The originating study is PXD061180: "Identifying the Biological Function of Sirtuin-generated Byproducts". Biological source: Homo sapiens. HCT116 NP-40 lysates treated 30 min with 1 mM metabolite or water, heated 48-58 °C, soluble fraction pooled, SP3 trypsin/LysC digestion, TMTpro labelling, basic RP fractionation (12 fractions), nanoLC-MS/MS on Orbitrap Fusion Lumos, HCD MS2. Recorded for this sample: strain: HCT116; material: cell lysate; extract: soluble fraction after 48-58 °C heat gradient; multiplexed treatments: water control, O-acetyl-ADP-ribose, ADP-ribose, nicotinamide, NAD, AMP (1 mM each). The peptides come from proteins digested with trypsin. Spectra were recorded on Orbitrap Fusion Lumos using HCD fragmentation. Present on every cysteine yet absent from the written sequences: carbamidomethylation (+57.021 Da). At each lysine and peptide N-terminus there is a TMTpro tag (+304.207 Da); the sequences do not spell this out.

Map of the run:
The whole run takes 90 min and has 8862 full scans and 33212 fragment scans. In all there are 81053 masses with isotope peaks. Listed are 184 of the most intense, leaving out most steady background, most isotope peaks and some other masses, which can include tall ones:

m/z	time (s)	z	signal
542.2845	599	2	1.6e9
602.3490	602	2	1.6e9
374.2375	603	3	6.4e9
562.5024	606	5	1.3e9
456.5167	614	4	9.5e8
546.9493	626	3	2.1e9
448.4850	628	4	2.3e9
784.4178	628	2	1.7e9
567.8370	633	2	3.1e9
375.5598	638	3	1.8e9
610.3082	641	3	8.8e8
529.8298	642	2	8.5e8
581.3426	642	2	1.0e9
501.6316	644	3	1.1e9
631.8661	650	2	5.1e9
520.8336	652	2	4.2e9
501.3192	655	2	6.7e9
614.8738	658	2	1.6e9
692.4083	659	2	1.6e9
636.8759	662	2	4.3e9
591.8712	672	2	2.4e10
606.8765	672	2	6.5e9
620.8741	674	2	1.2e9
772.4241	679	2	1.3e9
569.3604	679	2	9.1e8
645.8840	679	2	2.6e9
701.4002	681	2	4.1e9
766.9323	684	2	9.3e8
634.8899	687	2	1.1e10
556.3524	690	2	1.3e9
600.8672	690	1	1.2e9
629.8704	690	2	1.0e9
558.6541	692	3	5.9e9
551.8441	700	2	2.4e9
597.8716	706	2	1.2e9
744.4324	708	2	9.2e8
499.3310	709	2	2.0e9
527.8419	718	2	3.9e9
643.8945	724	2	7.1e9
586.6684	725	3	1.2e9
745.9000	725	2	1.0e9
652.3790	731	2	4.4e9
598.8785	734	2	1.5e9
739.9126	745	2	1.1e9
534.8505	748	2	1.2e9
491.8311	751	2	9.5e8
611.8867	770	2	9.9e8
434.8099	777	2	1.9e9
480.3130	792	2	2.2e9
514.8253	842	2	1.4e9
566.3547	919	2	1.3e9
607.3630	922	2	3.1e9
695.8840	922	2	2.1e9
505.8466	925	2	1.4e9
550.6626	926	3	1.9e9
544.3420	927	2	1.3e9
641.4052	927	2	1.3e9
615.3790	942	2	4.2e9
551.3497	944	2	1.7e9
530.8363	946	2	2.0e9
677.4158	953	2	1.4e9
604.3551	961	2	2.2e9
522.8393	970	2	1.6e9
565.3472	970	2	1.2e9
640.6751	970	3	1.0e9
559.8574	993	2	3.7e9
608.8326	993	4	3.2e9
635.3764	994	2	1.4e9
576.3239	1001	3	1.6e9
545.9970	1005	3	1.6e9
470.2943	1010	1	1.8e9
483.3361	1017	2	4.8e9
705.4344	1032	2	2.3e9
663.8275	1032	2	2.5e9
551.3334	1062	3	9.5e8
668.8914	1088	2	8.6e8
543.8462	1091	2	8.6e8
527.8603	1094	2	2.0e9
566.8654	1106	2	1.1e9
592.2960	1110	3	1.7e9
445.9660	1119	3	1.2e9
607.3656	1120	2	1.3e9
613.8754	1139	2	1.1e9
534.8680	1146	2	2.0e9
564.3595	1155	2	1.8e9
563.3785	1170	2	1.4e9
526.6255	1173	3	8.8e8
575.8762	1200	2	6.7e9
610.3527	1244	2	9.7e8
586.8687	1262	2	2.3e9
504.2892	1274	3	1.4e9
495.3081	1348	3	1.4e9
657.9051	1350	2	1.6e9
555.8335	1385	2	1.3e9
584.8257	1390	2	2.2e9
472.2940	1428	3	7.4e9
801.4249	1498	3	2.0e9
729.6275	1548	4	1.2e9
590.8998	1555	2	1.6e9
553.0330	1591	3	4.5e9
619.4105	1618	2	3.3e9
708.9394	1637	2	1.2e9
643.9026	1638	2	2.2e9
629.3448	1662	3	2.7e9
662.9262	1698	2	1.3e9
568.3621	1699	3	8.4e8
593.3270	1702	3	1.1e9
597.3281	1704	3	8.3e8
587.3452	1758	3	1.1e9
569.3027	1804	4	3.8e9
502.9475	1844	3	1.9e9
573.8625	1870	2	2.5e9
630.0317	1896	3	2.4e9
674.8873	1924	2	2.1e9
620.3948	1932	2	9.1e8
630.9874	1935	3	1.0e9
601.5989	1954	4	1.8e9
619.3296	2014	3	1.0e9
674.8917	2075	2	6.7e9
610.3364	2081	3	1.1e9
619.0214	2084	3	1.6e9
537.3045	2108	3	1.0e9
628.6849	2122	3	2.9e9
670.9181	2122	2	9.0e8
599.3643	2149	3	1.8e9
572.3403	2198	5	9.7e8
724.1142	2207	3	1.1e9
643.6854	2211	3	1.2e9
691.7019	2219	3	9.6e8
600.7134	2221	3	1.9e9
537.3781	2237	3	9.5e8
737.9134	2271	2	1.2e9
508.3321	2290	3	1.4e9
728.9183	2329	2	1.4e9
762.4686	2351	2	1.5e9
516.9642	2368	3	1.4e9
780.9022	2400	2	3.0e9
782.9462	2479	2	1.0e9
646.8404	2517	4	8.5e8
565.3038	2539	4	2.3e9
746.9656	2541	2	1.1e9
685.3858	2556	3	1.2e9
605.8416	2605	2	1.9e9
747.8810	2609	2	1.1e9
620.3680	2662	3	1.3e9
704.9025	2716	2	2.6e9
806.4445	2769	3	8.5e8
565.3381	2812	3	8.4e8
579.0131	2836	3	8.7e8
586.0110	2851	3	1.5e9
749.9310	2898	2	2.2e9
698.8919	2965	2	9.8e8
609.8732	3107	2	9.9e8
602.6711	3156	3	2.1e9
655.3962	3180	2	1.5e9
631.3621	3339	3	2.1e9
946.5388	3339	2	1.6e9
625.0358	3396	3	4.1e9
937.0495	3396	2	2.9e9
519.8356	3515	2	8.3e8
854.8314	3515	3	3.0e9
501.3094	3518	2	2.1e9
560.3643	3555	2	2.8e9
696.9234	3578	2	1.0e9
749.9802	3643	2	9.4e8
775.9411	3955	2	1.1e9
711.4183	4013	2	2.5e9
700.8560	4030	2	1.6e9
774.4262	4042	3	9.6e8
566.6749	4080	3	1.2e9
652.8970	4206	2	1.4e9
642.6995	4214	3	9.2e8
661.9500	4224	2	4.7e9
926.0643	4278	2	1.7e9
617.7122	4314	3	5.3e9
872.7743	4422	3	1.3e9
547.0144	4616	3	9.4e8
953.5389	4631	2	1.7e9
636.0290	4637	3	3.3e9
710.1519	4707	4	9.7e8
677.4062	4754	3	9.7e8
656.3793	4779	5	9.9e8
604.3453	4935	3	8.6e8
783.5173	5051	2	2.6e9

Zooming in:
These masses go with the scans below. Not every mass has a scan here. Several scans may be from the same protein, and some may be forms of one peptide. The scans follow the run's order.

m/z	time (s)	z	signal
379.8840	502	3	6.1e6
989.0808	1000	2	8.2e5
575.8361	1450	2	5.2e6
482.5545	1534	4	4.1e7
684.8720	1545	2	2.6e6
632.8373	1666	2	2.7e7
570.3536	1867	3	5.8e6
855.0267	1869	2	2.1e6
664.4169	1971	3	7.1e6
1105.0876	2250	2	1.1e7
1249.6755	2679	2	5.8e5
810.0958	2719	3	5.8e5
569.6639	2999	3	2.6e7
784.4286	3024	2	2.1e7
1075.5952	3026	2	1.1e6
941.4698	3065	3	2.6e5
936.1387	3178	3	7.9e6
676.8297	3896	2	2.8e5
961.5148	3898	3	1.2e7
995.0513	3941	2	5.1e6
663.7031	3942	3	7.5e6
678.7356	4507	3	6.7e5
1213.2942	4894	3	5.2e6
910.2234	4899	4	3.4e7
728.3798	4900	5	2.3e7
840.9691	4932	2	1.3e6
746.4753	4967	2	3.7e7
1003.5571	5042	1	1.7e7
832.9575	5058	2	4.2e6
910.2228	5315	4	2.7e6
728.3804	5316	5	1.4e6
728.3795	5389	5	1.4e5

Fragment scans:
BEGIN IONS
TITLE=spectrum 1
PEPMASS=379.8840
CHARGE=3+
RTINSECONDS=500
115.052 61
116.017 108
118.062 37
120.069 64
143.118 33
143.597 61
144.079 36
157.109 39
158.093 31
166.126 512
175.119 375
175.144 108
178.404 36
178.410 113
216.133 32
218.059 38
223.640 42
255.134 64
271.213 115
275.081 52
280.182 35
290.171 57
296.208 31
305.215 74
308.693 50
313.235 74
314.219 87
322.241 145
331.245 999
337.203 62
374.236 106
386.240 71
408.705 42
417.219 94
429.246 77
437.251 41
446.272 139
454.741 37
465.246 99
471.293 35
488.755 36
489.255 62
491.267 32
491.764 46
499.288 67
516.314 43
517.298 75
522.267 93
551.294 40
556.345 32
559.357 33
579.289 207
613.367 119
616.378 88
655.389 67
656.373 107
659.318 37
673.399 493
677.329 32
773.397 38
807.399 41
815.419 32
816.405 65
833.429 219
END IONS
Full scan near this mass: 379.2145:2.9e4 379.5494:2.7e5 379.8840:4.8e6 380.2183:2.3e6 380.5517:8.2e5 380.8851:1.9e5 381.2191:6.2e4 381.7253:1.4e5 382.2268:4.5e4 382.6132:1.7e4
Explained peaks: y1 (175.119); y4 (446.272); y4^2+ (223.640); y5 (559.357); y5^2+ (280.182); y6 (673.399); y6^2+ (337.203); b1 (465.246); b2 (579.289); y1-H2O (157.109); y1-NH3 (158.093); y4-NH3 (429.246); y6-H2O (655.389); y6-NH3 (656.373); a1 (437.251); a2 (551.294); whole tag (305.215)
Best hit: CNLALSR
Est. probability: 0.85
Next best: none of these (0.15)
Protein: Growth arrest-specific protein 1 (GAS1, P54826)

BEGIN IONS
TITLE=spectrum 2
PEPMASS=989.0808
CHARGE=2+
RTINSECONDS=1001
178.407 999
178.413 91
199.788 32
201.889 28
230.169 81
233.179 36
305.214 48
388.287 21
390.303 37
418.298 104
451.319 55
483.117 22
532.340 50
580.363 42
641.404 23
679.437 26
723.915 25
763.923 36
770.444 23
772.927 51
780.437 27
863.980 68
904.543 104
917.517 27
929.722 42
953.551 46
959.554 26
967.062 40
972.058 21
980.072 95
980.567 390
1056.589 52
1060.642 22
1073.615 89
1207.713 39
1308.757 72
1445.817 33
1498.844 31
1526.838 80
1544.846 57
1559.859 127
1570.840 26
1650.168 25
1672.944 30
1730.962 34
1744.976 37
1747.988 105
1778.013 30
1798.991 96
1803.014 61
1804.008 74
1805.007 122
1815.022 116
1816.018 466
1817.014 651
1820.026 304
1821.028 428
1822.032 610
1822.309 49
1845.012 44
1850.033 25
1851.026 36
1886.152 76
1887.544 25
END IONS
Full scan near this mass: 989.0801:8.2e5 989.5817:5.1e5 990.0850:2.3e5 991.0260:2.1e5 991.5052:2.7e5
Explained peaks: y1 (451.319); y2 (580.363); y3 (679.437); y5 (904.543); y6 (1060.642); y7 (1207.713); y8 (1308.757); y9 (1445.817); y10 (1559.859); y10^2+ (780.437); b1 (418.298); b2 (532.340); b4 (770.444); b5 (917.517); b6 (1073.615); b10 (1526.838); b10^2+ (763.923); b6-NH3 (1056.589); a1 (390.303); a3 (641.404); a10 (1498.844); prec-H2O^2+ (980.072); prec-NH3^2+ (980.567); whole tag (305.214)
Best hit: INHTFRPQVEK
Est. probability: 0.99
Protein: Biorientation of chromosomes in cell division protein 1-like 1 (BOD1L1, Q8NFC6)

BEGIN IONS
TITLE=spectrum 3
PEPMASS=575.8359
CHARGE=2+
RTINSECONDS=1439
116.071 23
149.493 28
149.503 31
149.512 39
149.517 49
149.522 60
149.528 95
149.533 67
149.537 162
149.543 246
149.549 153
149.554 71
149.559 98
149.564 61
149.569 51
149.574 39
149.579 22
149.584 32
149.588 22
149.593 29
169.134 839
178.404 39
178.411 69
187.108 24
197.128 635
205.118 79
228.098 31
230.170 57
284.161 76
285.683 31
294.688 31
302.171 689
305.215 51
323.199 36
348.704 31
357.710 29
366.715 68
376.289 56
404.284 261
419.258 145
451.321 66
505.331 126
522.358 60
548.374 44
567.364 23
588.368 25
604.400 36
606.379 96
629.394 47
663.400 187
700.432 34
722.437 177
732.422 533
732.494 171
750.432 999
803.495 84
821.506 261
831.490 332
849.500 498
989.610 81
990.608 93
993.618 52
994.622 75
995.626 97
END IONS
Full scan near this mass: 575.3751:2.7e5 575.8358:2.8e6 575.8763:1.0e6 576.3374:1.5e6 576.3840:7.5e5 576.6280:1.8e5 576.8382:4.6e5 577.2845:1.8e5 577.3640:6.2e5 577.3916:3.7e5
Explained peaks: y2 (205.118); y3 (302.171); b1 (404.284); b2 (505.331); b3 (606.379); b4 (663.400); b5 (750.432); b6 (849.500); y2-H2O (187.108); y3-H2O (284.161); b3-H2O (588.368); b5-H2O (732.422); b6-H2O (831.490); a1 (376.289); a5 (722.437); a6 (821.506); int VP-CO (169.134); int VP (197.128); whole tag (305.215)
Best hit: VTTGSVPVS
Est. probability: 0.99
Protein: Integrin alpha-2 (ITGA2, P17301)

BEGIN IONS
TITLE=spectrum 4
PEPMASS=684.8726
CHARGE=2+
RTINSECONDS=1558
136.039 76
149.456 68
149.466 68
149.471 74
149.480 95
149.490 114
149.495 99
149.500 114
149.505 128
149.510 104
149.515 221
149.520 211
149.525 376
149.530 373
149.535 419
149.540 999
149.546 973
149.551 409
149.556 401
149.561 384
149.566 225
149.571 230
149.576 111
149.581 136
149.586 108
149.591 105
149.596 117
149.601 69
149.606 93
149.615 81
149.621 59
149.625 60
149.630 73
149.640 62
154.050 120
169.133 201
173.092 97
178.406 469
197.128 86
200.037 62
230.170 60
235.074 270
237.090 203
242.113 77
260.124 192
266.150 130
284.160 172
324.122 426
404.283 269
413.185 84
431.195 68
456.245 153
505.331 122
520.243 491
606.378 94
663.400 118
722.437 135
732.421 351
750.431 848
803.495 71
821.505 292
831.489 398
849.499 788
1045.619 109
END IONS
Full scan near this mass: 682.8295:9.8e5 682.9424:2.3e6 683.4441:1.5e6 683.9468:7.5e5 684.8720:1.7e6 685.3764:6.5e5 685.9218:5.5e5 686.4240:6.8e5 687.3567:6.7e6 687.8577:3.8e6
Relative to scan 3, the neutral mass is about 218.07 Da heavier. Recurring here: that scan's b1, b2, b3, b4, b5 and b6. Shifted by that mass: that scan's y3 to 520.243 (y5 here).
Explained peaks: y2 (237.090); y3 (324.122); y5 (520.243); b1 (404.283); b2 (505.331); b3 (606.378); b4 (663.400); b5 (750.431); b6 (849.499); b8 (1045.619); y2-CH4SO (173.092); y3-CH4SO (260.124); y5-CH4SO (456.245); b5-H2O (732.421); b6-H2O (831.489); a5 (722.437); a6 (821.505); int SVP-H2O (266.150); int SVP (284.160); int PVSM[Oxidation] (431.195)
Best hit: VTTGSVPVSM[Oxidation]A
Est. probability: 0.99
Protein: Integrin alpha-2 (ITGA2, P17301)

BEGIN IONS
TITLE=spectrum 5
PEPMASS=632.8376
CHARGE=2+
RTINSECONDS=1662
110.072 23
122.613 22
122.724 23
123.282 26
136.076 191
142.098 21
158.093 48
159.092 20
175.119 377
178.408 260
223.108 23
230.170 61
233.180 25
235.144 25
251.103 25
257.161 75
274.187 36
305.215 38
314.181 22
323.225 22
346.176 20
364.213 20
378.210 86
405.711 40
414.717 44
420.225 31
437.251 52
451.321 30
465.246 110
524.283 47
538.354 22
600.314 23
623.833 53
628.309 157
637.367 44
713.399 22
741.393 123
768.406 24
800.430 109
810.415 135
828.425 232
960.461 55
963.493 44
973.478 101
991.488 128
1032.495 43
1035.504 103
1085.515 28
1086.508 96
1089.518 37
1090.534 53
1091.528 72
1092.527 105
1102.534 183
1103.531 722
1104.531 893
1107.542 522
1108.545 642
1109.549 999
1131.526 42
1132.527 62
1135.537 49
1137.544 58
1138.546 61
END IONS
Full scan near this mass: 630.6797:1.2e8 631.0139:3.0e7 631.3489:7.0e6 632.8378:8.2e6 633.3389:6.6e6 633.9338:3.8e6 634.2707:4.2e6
Explained peaks: y1 (175.119); y2 (274.187); y3 (437.251); y4 (524.283); y5 (637.367); y6 (800.430); b1 (465.246); b2 (628.309); b3 (741.393); b4 (828.425); b5 (991.488); y1-NH3 (158.093); y2-NH3 (257.161); y3-NH3 (420.225); b4-H2O (810.415); b5-H2O (973.478); a2 (600.314); a3 (713.399); a5 (963.493); prec-H2O^2+ (623.833); imm Y (136.076); whole tag (305.215)
Best hit: CYLSYVR
Est. probability: 0.99
Protein: Cleavage stimulation factor subunit 3 (CSTF3, Q12996)

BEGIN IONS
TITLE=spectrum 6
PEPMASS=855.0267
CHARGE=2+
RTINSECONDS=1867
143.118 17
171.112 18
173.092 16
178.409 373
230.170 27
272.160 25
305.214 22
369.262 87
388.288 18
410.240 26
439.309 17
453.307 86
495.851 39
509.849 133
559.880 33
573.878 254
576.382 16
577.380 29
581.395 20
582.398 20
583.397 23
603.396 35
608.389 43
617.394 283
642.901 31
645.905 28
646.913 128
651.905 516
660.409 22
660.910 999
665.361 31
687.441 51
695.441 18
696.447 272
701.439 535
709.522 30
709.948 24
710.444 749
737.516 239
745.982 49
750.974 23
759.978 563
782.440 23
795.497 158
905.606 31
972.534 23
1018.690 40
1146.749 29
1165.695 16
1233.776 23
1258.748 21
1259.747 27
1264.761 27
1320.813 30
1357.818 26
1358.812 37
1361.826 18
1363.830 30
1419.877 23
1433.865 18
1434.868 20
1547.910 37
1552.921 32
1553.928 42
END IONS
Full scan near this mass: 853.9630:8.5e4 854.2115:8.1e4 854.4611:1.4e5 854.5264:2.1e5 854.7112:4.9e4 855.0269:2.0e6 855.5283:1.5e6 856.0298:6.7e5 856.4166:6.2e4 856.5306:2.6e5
Explained peaks: y10 (972.534); b1 (737.516); b3 (905.606); b4 (1018.690); b5 (1146.749); b5^2+ (573.878); b6 (1233.776); b6^2+ (617.394); b7 (1320.813); b7^2+ (660.910); b8 (1419.877); b8^2+ (710.444); b9^2+ (759.978); b10^2+ (795.497); y2-H2O (173.092); y3-H2O (272.160); b6-H2O^2+ (608.389); b7-H2O^2+ (651.905); b8-H2O^2+ (701.439); b9-H2O^2+ (750.974); a1 (709.522); int VA-CO (143.118); int VA (171.112); int PALQ (410.240); whole tag (305.214)
Best hit: KPALQSSVVAT
Est. probability: 0.99
Protein: Pinin (PNN, Q9H307)

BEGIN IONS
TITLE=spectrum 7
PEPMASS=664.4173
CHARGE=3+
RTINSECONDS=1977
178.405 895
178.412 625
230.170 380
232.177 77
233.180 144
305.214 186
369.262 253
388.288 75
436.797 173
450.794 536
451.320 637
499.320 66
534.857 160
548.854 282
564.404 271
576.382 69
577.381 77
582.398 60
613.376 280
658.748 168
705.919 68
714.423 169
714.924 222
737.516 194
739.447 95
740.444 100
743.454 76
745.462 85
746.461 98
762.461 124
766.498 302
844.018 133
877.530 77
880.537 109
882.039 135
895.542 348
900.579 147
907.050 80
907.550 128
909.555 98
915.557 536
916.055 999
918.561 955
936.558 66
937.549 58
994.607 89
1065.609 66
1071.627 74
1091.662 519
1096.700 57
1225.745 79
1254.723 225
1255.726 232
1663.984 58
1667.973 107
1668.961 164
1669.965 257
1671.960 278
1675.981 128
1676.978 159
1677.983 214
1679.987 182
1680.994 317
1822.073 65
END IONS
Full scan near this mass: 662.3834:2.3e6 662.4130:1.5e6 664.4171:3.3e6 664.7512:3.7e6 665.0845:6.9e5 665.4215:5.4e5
Explained peaks: y1 (451.320); y2 (564.404); y4 (766.498); y5 (895.542); y6 (994.607); y7 (1091.662); y8 (1254.723); b1 (737.516); b1^2+ (369.262); b2 (900.579); b2^2+ (450.794); b3^2+ (499.320); b4 (1096.700); b4^2+ (548.854); b5 (1225.745); b5^2+ (613.376); b7^2+ (714.423); y5-H2O (877.530); whole tag (305.214); b7^2+ isotope (714.924); y8 isotope (1255.726)
Best hit: KYPVETTLK
Est. probability: 0.99
Protein: Biorientation of chromosomes in cell division protein 1-like 1 (BOD1L1, Q8NFC6)

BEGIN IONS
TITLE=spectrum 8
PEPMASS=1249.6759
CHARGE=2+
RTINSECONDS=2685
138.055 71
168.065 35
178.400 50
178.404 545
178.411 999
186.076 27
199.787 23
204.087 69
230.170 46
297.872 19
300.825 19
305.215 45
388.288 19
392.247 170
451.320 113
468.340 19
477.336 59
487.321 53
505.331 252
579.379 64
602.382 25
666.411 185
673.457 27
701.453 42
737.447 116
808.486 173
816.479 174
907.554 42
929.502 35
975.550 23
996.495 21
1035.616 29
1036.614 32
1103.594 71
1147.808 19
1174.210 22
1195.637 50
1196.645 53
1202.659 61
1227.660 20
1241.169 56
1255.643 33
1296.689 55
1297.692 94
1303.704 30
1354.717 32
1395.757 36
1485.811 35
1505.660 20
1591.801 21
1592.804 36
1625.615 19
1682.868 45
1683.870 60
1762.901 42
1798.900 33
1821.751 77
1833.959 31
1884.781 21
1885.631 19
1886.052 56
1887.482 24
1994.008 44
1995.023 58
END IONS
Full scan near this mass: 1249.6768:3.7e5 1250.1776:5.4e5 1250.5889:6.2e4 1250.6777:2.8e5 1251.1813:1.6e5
Explained peaks: y1 (451.320); y2 (579.379); y3 (666.411); y4 (737.447); y5 (808.486); y6 (907.554); y7 (1035.616); y8 (1195.637); y9 (1296.689); y10 (1395.757); y13 (1682.868); y16 (1994.008); b1 (392.247); b2 (505.331); b3 (602.382); b4 (701.453); b5 (816.479); b8 (1103.594); b9 (1202.659); b10 (1303.704); b12 (1591.801); b2-H2O (487.321); a2 (477.336); a4 (673.457); prec-NH3^2+ (1241.169); whole tag (305.215); y7 isotope (1036.614); y8 isotope (1196.645); b12 isotope (1592.804); y13 isotope (1683.870); y16 isotope (1995.023)
Best hit: SLPVDGTEVTCQVAASQK
Est. probability: 0.99
Protein: Integrin alpha-2 (ITGA2, P17301)

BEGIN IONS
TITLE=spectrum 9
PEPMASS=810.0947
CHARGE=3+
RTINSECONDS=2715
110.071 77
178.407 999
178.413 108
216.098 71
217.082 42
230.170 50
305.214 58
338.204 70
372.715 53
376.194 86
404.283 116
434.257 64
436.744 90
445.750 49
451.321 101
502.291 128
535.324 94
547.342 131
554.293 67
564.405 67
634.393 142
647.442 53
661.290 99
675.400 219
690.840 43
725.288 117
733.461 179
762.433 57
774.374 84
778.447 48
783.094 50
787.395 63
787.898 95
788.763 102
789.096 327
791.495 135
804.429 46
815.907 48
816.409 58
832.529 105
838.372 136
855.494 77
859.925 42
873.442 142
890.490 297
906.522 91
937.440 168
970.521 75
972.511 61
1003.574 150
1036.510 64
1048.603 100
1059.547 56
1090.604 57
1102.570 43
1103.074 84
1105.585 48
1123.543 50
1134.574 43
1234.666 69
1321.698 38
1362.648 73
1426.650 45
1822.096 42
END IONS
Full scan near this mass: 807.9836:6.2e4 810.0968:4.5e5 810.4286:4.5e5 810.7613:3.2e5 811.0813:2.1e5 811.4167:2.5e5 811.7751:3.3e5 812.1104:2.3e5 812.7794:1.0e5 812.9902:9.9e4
Explained peaks: y1 (451.321); y2 (564.405); y5 (855.494); y6 (970.521); y7^2+ (554.293); y10^2+ (690.840); b1 (404.283); b2 (535.324); b3 (634.393); b4 (733.461); b5 (832.529); b7 (1048.603); b9 (1234.666); b10 (1321.698); b12^2+ (787.395); b13^2+ (815.907); y3-CH4SO (647.442); y5-CH4SO (791.495); y6-CH4SO (906.522); prec-CH4SO^3+ (788.763); imm H (110.071); whole tag (305.214); b12^2+ isotope (787.898); b13^2+ isotope (816.409)
Best hit: VMVVVTDGESHDGSM[Oxidation]LK
Est. probability: 0.99
Protein: Integrin alpha-2 (ITGA2, P17301)

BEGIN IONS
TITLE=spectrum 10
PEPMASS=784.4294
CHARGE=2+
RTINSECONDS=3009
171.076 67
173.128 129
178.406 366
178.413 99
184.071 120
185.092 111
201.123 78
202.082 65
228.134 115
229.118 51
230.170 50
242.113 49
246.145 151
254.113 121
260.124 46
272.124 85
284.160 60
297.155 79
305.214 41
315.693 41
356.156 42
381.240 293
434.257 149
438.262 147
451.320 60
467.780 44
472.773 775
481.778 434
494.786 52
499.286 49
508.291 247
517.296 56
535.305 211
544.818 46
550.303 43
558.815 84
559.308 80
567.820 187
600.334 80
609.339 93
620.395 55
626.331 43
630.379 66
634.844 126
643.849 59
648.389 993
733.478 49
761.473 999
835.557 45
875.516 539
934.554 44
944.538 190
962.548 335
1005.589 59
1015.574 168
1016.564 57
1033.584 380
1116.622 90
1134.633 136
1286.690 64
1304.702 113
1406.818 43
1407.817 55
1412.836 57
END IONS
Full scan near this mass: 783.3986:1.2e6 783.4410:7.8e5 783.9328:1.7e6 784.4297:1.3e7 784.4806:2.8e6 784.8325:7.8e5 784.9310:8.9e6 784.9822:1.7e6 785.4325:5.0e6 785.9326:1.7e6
Explained peaks: y2 (246.145); b1 (434.257); b2 (535.305); b3 (648.389); b4 (761.473); b5 (875.516); b6 (962.548); b7 (1033.584); b8 (1134.633); y2-H2O (228.134); y2-NH3 (229.118); b2-H2O (517.296); b3-H2O (630.379); b6-H2O (944.538); b7-H2O (1015.574); b7-NH3 (1016.564); b8-H2O (1116.622); b10-H2O (1304.702); a3 (620.395); a4 (733.478); a6 (934.554); a7 (1005.589); int SL-CO (173.128); int NS-H2O (184.071); int SL (201.123); int NS (202.082); int SAT-H2O (242.113); int SAT (260.124); whole tag (305.214)
Best hit: ETLLNSATTSLN
Est. probability: 0.99
Protein: T-complex protein 1 subunit delta (CCT4, P50991)

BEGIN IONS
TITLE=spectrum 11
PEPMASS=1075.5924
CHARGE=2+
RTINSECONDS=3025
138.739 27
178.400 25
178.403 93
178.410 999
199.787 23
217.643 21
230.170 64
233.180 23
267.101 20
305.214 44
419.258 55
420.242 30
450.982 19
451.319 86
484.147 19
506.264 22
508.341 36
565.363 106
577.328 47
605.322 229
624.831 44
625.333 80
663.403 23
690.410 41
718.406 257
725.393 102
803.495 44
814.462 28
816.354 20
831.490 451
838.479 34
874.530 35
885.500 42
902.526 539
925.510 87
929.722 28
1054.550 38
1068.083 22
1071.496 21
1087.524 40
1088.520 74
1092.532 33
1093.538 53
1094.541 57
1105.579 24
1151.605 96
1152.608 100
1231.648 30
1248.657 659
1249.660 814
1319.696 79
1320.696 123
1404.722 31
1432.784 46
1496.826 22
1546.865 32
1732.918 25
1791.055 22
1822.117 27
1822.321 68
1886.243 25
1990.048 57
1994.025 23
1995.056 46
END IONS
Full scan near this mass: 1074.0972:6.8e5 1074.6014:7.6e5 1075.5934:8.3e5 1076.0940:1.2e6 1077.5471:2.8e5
Explained peaks: y1 (451.319); y2 (508.341); y3 (565.363); y4 (725.393); y5 (838.479); y6 (925.510); y7 (1054.550); y8 (1151.605); y9 (1248.657); y9^2+ (624.831); y10 (1319.696); y11 (1432.784); b1 (419.258); b3 (605.322); b4 (718.406); b5 (831.490); b6 (902.526); b5-NH3 (814.462); b6-NH3 (885.500); a3 (577.328); a4 (690.410); a5 (803.495); a6 (874.530); whole tag (305.214); y8 isotope (1152.608); y9 isotope (1249.660); y10 isotope (1320.696)
Best hit: NGEILAPPESLCGGK
Est. probability: 0.99
Protein: Biorientation of chromosomes in cell division protein 1-like 1 (BOD1L1, Q8NFC6)

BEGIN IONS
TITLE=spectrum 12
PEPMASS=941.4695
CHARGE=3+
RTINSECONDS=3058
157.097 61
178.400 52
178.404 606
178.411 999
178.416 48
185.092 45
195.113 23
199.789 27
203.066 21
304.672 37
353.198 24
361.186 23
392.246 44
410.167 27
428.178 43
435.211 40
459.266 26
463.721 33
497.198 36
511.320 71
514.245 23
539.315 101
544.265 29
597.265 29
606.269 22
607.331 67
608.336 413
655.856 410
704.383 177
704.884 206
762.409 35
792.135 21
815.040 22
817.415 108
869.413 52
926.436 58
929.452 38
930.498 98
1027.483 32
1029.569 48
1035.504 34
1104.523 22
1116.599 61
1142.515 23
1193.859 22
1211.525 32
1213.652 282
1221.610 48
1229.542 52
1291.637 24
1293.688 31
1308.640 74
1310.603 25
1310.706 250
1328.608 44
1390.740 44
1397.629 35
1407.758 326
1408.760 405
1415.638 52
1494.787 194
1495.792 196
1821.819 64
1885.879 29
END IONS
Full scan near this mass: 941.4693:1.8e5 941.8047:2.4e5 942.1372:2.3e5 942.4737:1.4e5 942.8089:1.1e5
Explained peaks: y4 (459.266); y7 (817.415); y8 (930.498); y9 (1029.569); y10 (1116.599); y11 (1213.652); y11^2+ (607.331); y12 (1310.706); y12^2+ (655.856); y13 (1407.758); y13^2+ (704.383); y14 (1494.787); b1 (392.246); b2 (539.315); b5 (869.413); b6 (926.436); b7 (1027.483); b8 (1142.515); b9 (1229.542); b10 (1328.608); b11 (1415.638); y12-NH3 (1293.688); y13-NH3 (1390.740); b9-H2O (1211.525); b10-H2O (1310.603); b11-H2O (1397.629); a2 (511.320); int SP-CO (157.097); int SP (185.092); int PP (195.113); int DS (203.066); y13^2+ isotope (704.884); y13 isotope (1408.760); y14 isotope (1495.792)
Best hit: SFCP[Oxidation]GGTDSVSPPPSVITQENLGR
Est. probability: 0.75
Next best: none of these (0.25)
Protein: (E3-independent) E2 ubiquitin-conjugating enzyme (UBE2O, Q9C0C9), if the peptide is right

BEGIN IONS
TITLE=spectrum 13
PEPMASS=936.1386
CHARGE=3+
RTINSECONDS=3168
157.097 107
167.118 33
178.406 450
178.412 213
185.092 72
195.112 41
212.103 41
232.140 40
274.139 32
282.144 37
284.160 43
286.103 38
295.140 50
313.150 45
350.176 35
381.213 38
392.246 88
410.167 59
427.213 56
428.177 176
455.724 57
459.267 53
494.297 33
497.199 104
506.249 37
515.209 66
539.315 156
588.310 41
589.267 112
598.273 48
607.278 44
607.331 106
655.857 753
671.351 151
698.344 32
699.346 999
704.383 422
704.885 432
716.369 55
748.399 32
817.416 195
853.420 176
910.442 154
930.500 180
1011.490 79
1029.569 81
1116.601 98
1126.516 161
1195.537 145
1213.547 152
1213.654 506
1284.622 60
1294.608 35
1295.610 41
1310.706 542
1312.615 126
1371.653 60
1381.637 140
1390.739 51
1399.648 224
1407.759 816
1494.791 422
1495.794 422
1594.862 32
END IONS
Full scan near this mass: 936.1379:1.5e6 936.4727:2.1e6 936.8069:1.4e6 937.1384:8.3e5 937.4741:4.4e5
Explained peaks: y2 (232.140); y4 (459.267); y5 (588.310); y6 (716.369); y7 (817.416); y8 (930.500); y9 (1029.569); y10 (1116.601); y11 (1213.654); y11^2+ (607.331); y12 (1310.706); y12^2+ (655.857); y13 (1407.759); y13^2+ (704.383); y14 (1494.791); b1 (392.246); b2 (539.315); b3 (699.346); b5 (853.420); b6 (910.442); b7 (1011.490); b8 (1126.516); b9 (1213.547); b10 (1312.615); b11 (1399.648); y6-NH3^2+ (350.176); y13-NH3 (1390.739); b9-H2O (1195.537); b10-H2O (1294.608); b11-H2O (1381.637); a3 (671.351); a10 (1284.622); a11 (1371.653); int SP-CO (157.097); int PP-CO (167.118); int SP (185.092); int PP (195.112); int PGG (212.103); int SVS (274.139); int SPP (282.144); int VSP (284.160); int PGGT (313.150); int VSPP (381.213); int PGGTD (428.177); int PPSVI (494.297); int PGGTDS (515.209); y13^2+ isotope (704.885); b10-H2O isotope (1295.610); y14 isotope (1495.794)
Best hit: SFCPGGTDSVSPPPSVITQENLGR
Est. probability: 0.99
Protein: (E3-independent) E2 ubiquitin-conjugating enzyme (UBE2O, Q9C0C9)

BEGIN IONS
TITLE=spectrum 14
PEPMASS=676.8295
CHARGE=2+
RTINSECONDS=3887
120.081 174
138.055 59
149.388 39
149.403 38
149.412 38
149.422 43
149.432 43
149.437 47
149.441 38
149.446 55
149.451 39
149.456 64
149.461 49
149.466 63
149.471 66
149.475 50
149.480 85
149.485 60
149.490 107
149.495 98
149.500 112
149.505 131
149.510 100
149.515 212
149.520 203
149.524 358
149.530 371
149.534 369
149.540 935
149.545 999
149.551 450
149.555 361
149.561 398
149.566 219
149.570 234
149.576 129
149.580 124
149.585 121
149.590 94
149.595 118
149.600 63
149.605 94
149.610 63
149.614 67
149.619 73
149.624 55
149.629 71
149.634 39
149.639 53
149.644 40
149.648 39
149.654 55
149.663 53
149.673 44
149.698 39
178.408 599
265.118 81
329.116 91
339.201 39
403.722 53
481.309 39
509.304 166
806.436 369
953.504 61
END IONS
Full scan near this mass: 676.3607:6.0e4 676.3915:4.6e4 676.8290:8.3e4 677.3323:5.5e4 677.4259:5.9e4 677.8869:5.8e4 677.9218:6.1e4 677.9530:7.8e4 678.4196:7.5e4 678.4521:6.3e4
Explained peaks: y2 (329.116); b2 (509.304); b5 (806.436); b6 (953.504); y2-CH4SO (265.118); a2 (481.309); imm F (120.081)
Best hit: GFPAEFAM[Oxidation]Y
Est. probability: 0.40
Next best: none of these (0.60)
Protein: Casein kinase I isoform alpha-like (CSNK1A1L, Q8N752) (or a close relative), if the peptide is right

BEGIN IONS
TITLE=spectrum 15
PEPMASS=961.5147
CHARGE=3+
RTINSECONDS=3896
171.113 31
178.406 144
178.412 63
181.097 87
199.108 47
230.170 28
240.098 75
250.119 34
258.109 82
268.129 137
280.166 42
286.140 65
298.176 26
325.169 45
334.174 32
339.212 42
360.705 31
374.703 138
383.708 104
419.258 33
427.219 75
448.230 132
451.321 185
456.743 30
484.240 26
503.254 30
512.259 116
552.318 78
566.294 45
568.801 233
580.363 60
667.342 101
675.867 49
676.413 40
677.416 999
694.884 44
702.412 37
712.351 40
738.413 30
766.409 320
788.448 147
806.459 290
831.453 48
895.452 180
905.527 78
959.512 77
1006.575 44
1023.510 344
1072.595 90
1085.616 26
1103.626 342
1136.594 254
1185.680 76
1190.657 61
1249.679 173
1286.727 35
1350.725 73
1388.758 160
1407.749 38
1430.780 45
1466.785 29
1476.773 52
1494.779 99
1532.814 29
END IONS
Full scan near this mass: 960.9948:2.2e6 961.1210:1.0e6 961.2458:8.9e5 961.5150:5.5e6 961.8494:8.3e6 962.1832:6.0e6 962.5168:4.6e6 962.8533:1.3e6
Explained peaks: y1 (451.321); y2 (580.363); y3 (677.416); y3^2+ (339.212); y4 (806.459); y5 (905.527); y6 (1006.575); y7 (1103.626); y7^2+ (552.318); y8 (1190.657); y10 (1388.758); y10^2+ (694.884); y12 (1532.814); b1 (419.258); b2 (566.294); b3 (667.342); b4 (766.409); b5 (895.452); b6 (1023.510); b7 (1136.594); b8 (1249.679); b9 (1350.725); b10 (1407.749); b11 (1494.779); y4-H2O (788.448); y7-H2O (1085.616); b4-CH4SO (702.412); b5-CH4SO (831.453); b6-CH4SO (959.512); b7-CH4SO (1072.595); b8-CH4SO (1185.680); b9-CH4SO (1286.727); b11-CH4SO (1430.780); b11-H2O (1476.773); a4 (738.413); a11 (1466.785); int PT-CO (171.113); int PT-H2O (181.097); int PT (199.108); int EQ-H2O (240.098); int EQ (258.109); int SPT-H2O (268.129); int PTV-H2O (280.166); int SPT (286.140); int PTV (298.176); int PTVE (427.219); int PTSPT (484.240)
Best hit: NM[Oxidation]TVEQLLTGSPTSPTVEPEK
Est. probability: 0.99
Protein: (E3-independent) E2 ubiquitin-conjugating enzyme (UBE2O, Q9C0C9)

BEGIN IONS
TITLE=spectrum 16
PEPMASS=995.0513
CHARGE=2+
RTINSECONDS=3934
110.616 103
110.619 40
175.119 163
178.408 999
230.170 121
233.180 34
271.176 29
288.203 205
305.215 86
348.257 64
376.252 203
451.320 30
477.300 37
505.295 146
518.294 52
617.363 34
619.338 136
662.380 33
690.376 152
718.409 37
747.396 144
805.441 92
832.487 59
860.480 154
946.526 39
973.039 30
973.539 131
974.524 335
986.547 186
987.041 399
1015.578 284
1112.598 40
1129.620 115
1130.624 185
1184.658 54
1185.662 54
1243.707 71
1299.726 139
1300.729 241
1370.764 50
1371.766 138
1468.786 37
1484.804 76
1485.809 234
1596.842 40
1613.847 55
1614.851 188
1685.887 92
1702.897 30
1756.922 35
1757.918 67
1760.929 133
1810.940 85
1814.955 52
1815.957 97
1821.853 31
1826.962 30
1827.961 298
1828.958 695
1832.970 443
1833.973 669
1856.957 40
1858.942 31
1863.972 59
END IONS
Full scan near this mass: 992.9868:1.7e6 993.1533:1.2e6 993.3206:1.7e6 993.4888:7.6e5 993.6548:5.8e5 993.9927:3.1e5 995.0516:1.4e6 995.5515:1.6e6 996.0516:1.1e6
Explained peaks: y1 (175.119); y2 (288.203); y4 (518.294); y5 (617.363); y6 (718.409); y7 (805.441); y9 (1015.578); y10 (1129.620); y12 (1299.726); y13 (1370.764); y14 (1484.804); y15 (1613.847); b1 (376.252); b2 (505.295); b3 (619.338); b4 (690.376); b5 (747.396); b6 (860.480); b7 (974.524); b9 (1184.658); y2-NH3 (271.176); y10-NH3 (1112.598); a1 (348.257); a2 (477.300); a4 (662.380); a6 (832.487); a7 (946.526); whole tag (305.215); b9 isotope (1185.662)
Best hit: AENAGLNPISTVTELR
Est. probability: 0.99
Protein: T-complex protein 1 subunit delta (CCT4, P50991)

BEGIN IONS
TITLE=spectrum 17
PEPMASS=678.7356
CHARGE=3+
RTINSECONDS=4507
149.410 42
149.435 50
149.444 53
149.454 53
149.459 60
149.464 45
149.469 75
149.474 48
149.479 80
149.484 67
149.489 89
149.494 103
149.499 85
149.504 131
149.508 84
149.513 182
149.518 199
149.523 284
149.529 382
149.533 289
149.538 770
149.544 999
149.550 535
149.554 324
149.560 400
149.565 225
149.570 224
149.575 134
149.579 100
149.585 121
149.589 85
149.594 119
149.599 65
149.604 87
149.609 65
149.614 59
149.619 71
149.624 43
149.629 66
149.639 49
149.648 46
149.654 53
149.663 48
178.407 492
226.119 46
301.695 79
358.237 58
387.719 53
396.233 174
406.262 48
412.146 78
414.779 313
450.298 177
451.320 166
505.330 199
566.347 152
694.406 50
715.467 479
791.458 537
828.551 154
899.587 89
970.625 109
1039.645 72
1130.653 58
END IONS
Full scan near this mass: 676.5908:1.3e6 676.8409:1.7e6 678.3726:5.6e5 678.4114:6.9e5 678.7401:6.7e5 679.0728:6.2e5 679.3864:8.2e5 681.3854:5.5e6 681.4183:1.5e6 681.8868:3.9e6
Explained peaks: y1 (451.320); y2 (566.347); y3 (694.406); y4 (791.458); y4^2+ (396.233); b1 (406.262); b2 (505.330); b4 (715.467); b5 (828.551); b6 (899.587); b7 (970.625); b8 (1130.653); y4-NH3^2+ (387.719)
Best hit: TVPLLAACLPQDK
Est. probability: 0.99
Protein: tRNA-uridine aminocarboxypropyltransferase 2 (DTWD2, Q8NBA8)

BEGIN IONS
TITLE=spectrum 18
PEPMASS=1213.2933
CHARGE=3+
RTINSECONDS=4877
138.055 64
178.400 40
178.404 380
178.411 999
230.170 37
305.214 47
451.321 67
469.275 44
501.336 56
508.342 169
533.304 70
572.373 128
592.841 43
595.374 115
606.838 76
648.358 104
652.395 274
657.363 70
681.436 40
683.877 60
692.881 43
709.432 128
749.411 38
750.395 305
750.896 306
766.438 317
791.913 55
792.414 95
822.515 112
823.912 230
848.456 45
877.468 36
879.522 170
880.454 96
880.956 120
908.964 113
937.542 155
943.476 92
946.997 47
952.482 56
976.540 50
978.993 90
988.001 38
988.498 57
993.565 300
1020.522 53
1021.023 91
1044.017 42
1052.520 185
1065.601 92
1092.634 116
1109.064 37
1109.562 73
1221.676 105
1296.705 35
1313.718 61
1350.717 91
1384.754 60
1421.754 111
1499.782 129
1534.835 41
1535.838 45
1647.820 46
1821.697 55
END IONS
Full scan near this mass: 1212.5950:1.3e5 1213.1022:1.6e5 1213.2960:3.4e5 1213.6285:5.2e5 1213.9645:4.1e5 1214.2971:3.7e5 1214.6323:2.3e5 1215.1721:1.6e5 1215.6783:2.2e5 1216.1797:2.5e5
Explained peaks: y1 (451.321); y2 (508.342); y3 (595.374); y4 (652.395); y5 (766.438); y6 (879.522); y7 (993.565); y8 (1092.634); y9 (1221.676); y10 (1350.717); y11 (1421.754); y12 (1534.835); b2 (501.336); b3 (572.373); b4 (709.432); b5 (822.515); b6 (937.542); b6^2+ (469.275); b7 (1065.601); b7^2+ (533.304); b8^2+ (606.838); b9 (1313.718); b9^2+ (657.363); b10 (1384.754); b10^2+ (692.881); b11 (1499.782); b11^2+ (750.395); b12^2+ (823.912); b13^2+ (880.454); b14^2+ (908.964); b15^2+ (952.482); b16^2+ (988.001); b17^2+ (1052.520); b18^2+ (1109.064); y5-NH3 (749.411); y7-NH3 (976.540); b9-H2O^2+ (648.358); b10-H2O^2+ (683.877); b15-H2O^2+ (943.476); b16-H2O^2+ (978.993); b17-NH3^2+ (1044.017); a4 (681.436); whole tag (305.214); b11^2+ isotope (750.896); b13^2+ isotope (880.956); b16^2+ isotope (988.498); b18^2+ isotope (1109.562); y12 isotope (1535.838)
Best hit: PVAHIDQFTADM[Oxidation]LGSAELAEEVNLNGSGK
Est. probability: 0.99
Protein: T-complex protein 1 subunit delta (CCT4, P50991)

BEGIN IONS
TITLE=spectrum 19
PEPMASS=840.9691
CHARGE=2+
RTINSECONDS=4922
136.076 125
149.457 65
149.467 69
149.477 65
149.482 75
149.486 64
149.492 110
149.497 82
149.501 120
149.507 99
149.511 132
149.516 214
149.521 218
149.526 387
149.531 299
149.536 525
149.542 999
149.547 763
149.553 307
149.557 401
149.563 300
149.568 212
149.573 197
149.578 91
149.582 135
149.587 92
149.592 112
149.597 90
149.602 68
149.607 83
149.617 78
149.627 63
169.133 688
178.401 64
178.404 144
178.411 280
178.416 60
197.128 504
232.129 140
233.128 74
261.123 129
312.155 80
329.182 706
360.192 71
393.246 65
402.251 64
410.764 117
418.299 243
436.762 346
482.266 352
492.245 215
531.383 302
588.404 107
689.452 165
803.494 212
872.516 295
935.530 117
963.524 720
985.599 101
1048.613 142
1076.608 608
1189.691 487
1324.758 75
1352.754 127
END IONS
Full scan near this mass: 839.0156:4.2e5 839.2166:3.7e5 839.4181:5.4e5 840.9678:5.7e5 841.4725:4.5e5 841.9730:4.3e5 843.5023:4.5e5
Explained peaks: y2 (232.129); y3 (329.182); y4 (492.245); b1 (418.299); b2 (531.383); b3 (588.404); b4 (689.452); b5 (803.494); b6 (963.524); b7 (1076.608); b8 (1189.691); b9 (1352.754); y3-NH3 (312.155); a6 (935.530); a7 (1048.613); a9 (1324.758); int YPV (360.192); imm Y (136.076)
Best hit: LIGTNCIIYPVN
Est. probability: 0.99
Protein: (E3-independent) E2 ubiquitin-conjugating enzyme (UBE2O, Q9C0C9)

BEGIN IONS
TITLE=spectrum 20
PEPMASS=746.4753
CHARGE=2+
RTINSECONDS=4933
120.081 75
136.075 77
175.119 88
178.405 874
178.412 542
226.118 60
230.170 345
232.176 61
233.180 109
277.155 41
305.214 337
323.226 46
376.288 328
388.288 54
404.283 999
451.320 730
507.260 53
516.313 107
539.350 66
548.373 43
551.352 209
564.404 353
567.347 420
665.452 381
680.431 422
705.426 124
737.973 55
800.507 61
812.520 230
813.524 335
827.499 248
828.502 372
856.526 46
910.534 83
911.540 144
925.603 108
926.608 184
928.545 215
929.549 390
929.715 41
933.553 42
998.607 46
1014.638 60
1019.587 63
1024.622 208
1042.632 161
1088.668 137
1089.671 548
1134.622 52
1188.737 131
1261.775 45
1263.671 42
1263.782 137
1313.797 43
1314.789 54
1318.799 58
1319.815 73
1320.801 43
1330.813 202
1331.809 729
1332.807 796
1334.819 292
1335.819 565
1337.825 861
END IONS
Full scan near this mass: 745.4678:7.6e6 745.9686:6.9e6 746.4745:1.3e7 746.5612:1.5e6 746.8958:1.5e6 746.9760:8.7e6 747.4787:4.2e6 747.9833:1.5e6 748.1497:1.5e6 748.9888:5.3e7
Explained peaks: y1 (451.320); y2 (564.404); y3 (665.452); y4 (812.520); y5 (925.603); y6 (1088.668); b1 (404.283); b2 (567.347); b3 (680.431); b4 (827.499); b5 (928.545); b5-H2O (910.534); a1 (376.288); a2 (539.350); imm F (120.081); imm Y (136.075); whole tag (305.214)
Best hit: VYLFTIK
Est. probability: 0.99
Protein: Integrin alpha-2 (ITGA2, P17301)

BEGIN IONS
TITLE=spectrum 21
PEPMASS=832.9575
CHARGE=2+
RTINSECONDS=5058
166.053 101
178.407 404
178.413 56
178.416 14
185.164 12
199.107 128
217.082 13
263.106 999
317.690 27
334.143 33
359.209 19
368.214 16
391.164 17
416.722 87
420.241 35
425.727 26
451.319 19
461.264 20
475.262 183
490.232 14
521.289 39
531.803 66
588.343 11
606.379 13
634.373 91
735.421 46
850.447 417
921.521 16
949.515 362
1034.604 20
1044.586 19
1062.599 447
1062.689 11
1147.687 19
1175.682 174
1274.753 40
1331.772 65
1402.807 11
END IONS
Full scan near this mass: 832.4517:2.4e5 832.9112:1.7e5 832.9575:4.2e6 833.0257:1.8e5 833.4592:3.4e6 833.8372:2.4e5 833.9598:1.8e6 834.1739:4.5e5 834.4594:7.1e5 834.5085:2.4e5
Explained peaks: y1 (166.053); y2 (263.106); y3 (334.143); y4 (391.164); y5 (490.232); b1 (420.241); b2 (521.289); b3 (634.373); b4 (735.421); b5 (850.447); b6 (949.515); b7 (1062.599); b8 (1175.682); b9 (1274.753); b10 (1331.772); b11 (1402.807); y2-CH4SO (199.107); b7-H2O (1044.586); a3 (606.379); a6 (921.521); a7 (1034.604); a8 (1147.687); int TD (217.082)
Best hit: DTITDVLLVGAPM[Oxidation]
Est. probability: 0.98
Protein: Integrin alpha-2 (ITGA2, P17301)

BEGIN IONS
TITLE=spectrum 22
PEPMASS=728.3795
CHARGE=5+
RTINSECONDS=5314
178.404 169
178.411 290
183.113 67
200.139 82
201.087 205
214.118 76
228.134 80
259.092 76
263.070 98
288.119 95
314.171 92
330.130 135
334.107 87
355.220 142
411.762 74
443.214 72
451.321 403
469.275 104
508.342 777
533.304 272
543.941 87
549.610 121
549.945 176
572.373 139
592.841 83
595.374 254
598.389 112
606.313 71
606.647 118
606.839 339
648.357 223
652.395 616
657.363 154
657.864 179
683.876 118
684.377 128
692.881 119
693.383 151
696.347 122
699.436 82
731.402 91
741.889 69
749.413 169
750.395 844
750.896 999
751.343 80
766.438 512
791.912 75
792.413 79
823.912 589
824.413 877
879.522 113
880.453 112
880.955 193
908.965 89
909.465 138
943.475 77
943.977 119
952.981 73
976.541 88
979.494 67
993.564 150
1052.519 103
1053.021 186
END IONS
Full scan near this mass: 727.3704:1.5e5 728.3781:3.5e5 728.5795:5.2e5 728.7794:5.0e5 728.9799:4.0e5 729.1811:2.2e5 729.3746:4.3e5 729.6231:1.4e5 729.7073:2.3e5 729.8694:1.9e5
Same neutral mass as scan 18, in a different charge state, but 7 min later. The peaks in common include scan 18's b17^2+, y1, y2, y3, y4, y5, y6 and y7.
Explained peaks: y1 (451.321); y2 (508.342); y3 (595.374); y4 (652.395); y5 (766.438); y6 (879.522); y7 (993.564); b3 (572.373); b4^2+ (355.220); b5^2+ (411.762); b6^2+ (469.275); b7^2+ (533.304); b8^2+ (606.839); b9^2+ (657.363); b10^2+ (692.881); b11^2+ (750.395); b12^2+ (823.912); b13^2+ (880.453); b14^2+ (908.965); b17^2+ (1052.519); y5-NH3 (749.413); y7-NH3 (976.541); b9-H2O^2+ (648.357); b10-H2O^2+ (683.876); b15-H2O^2+ (943.475); b16-NH3^2+ (979.494); int NL-CO (200.139); int AE (201.087); int VN (214.118); int NL (228.134); int EE (259.092); int DM[Oxidation] (263.070); int TAD (288.119); int AEL (314.171); int AEE (330.130); int ADM[Oxidation] (334.107); int ELAE (443.214); b9^2+ isotope (657.864); b10-H2O^2+ isotope (684.377); b10^2+ isotope (693.383); b11^2+ isotope (750.896); b12^2+ isotope (824.413); b13^2+ isotope (880.955); b14^2+ isotope (909.465); b15-H2O^2+ isotope (943.977); b17^2+ isotope (1053.021)
Best hit: PVAHIDQFTADM[Oxidation]LGSAELAEEVNLNGSGK
Est. probability: 0.99
Protein: T-complex protein 1 subunit delta (CCT4, P50991)

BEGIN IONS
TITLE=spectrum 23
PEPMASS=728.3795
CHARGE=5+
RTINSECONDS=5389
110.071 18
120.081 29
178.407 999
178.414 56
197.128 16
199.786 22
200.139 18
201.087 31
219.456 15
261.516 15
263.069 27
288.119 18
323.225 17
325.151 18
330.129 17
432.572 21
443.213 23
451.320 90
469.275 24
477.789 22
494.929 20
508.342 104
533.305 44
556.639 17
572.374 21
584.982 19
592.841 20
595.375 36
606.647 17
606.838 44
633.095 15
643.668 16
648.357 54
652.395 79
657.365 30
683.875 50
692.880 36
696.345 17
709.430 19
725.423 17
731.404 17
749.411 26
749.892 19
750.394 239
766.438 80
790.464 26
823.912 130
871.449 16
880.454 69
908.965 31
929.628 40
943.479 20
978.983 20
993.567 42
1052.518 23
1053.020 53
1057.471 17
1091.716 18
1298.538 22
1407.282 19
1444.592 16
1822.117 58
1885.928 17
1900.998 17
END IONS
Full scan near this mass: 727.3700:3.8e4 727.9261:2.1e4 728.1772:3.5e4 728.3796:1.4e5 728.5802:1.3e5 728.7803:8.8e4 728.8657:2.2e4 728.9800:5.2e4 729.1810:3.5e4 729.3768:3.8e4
Same precursor as scan 22. Recurring here: that scan's b14^2+, b17^2+, y1, y2, y3, y4, y5 and y7.
Explained peaks: y1 (451.320); y2 (508.342); y3 (595.375); y4 (652.395); y5 (766.438); y7 (993.567); b3 (572.374); b4 (709.430); b6^2+ (469.275); b7^2+ (533.305); b8^2+ (606.838); b9^2+ (657.365); b10^2+ (692.880); b11^2+ (750.394); b12^2+ (823.912); b13^2+ (880.454); b14^2+ (908.965); b17^2+ (1052.518); y5-NH3 (749.411); b9-H2O^2+ (648.357); b10-H2O^2+ (683.875); b13-H2O^2+ (871.449); b15-H2O (1885.928); b15-H2O^2+ (943.479); int AE (201.087); int DM[Oxidation] (263.069); int TAD (288.119); int AEE (330.129); int ELAE (443.213); imm H (110.071); imm F (120.081); b17^2+ isotope (1053.020)
Best hit: PVAHIDQFTADM[Oxidation]LGSAELAEEVNLNGSGK
Est. probability: 0.99
Protein: T-complex protein 1 subunit delta (CCT4, P50991)

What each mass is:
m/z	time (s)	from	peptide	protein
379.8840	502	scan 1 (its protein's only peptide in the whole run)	CNLALSR	GAS1 (rests on one peptide)
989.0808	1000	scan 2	INHTFRPQVEK	BOD1L1
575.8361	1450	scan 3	VTTGSVPVS	ITGA2
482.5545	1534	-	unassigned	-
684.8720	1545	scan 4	VTTGSVPVSM[Oxidation]A	ITGA2
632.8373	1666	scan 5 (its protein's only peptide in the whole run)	CYLSYVR	CSTF3 (rests on one peptide)
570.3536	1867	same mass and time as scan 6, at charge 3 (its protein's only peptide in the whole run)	KPALQSSVVAT	PNN (rests on one peptide)
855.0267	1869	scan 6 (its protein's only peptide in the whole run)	KPALQSSVVAT	PNN (rests on one peptide)
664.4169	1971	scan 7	KYPVETTLK	BOD1L1
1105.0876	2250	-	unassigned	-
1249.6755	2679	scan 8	SLPVDGTEVTCQVAASQK	ITGA2
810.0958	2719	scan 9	VMVVVTDGESHDGSM[Oxidation]LK	ITGA2
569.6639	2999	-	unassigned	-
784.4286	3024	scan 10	ETLLNSATTSLN	CCT4
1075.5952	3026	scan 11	NGEILAPPESLCGGK	BOD1L1
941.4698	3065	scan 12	SFCP[Oxidation]GGTDSVSPPPSVITQENLGR (uncertain)	UBE2O, if the peptide is right
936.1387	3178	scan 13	SFCPGGTDSVSPPPSVITQENLGR	UBE2O
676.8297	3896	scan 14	GFPAEFAM[Oxidation]Y (only a guess)	CSNK1A1L (or a close relative), if the peptide is right
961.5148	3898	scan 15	NM[Oxidation]TVEQLLTGSPTSPTVEPEK	UBE2O
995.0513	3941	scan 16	AENAGLNPISTVTELR	CCT4
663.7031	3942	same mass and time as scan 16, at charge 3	AENAGLNPISTVTELR	CCT4
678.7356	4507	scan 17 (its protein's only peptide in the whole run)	TVPLLAACLPQDK	DTWD2 (rests on one peptide)
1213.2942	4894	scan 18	PVAHIDQFTADM[Oxidation]LGSAELAEEVNLNGSGK	CCT4
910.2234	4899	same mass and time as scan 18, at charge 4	PVAHIDQFTADM[Oxidation]LGSAELAEEVNLNGSGK	CCT4
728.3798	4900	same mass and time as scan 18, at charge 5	PVAHIDQFTADM[Oxidation]LGSAELAEEVNLNGSGK	CCT4
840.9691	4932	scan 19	LIGTNCIIYPVN	UBE2O
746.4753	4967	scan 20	VYLFTIK	ITGA2
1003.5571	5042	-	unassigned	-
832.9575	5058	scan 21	DTITDVLLVGAPM[Oxidation]	ITGA2
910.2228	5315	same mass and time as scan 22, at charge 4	PVAHIDQFTADM[Oxidation]LGSAELAEEVNLNGSGK	CCT4
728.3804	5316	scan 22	PVAHIDQFTADM[Oxidation]LGSAELAEEVNLNGSGK	CCT4
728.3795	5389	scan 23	PVAHIDQFTADM[Oxidation]LGSAELAEEVNLNGSGK	CCT4

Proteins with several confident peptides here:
- Scans 2, 7 and 11: 3 peptides of Biorientation of chromosomes in cell division protein 1-like 1 (BOD1L1, Q8NFC6). These scans cover residues 143-153, 2683-2697 and 2880-2888 of its 3051 residues.
- Scans 3, 4, 8, 9, 20 and 21: 6 peptides of Integrin alpha-2 (ITGA2, P17301). These scans cover residues 277-293, 503-515, 527-533, 855-872 and 977-987 of its 1181 residues.
- Scans 10, 16, 18, 22 and 23: 3 peptides of T-complex protein 1 subunit delta (CCT4, P50991). These scans cover residues 161-172, 344-372 and 466-481 of its 539 residues.
- Scans 13, 15 and 19: 3 peptides of (E3-independent) E2 ubiquitin-conjugating enzyme (UBE2O, Q9C0C9). These scans cover residues 177-188, 312-335 and 826-846 of its 1292 residues. Scan 12 may belong here too.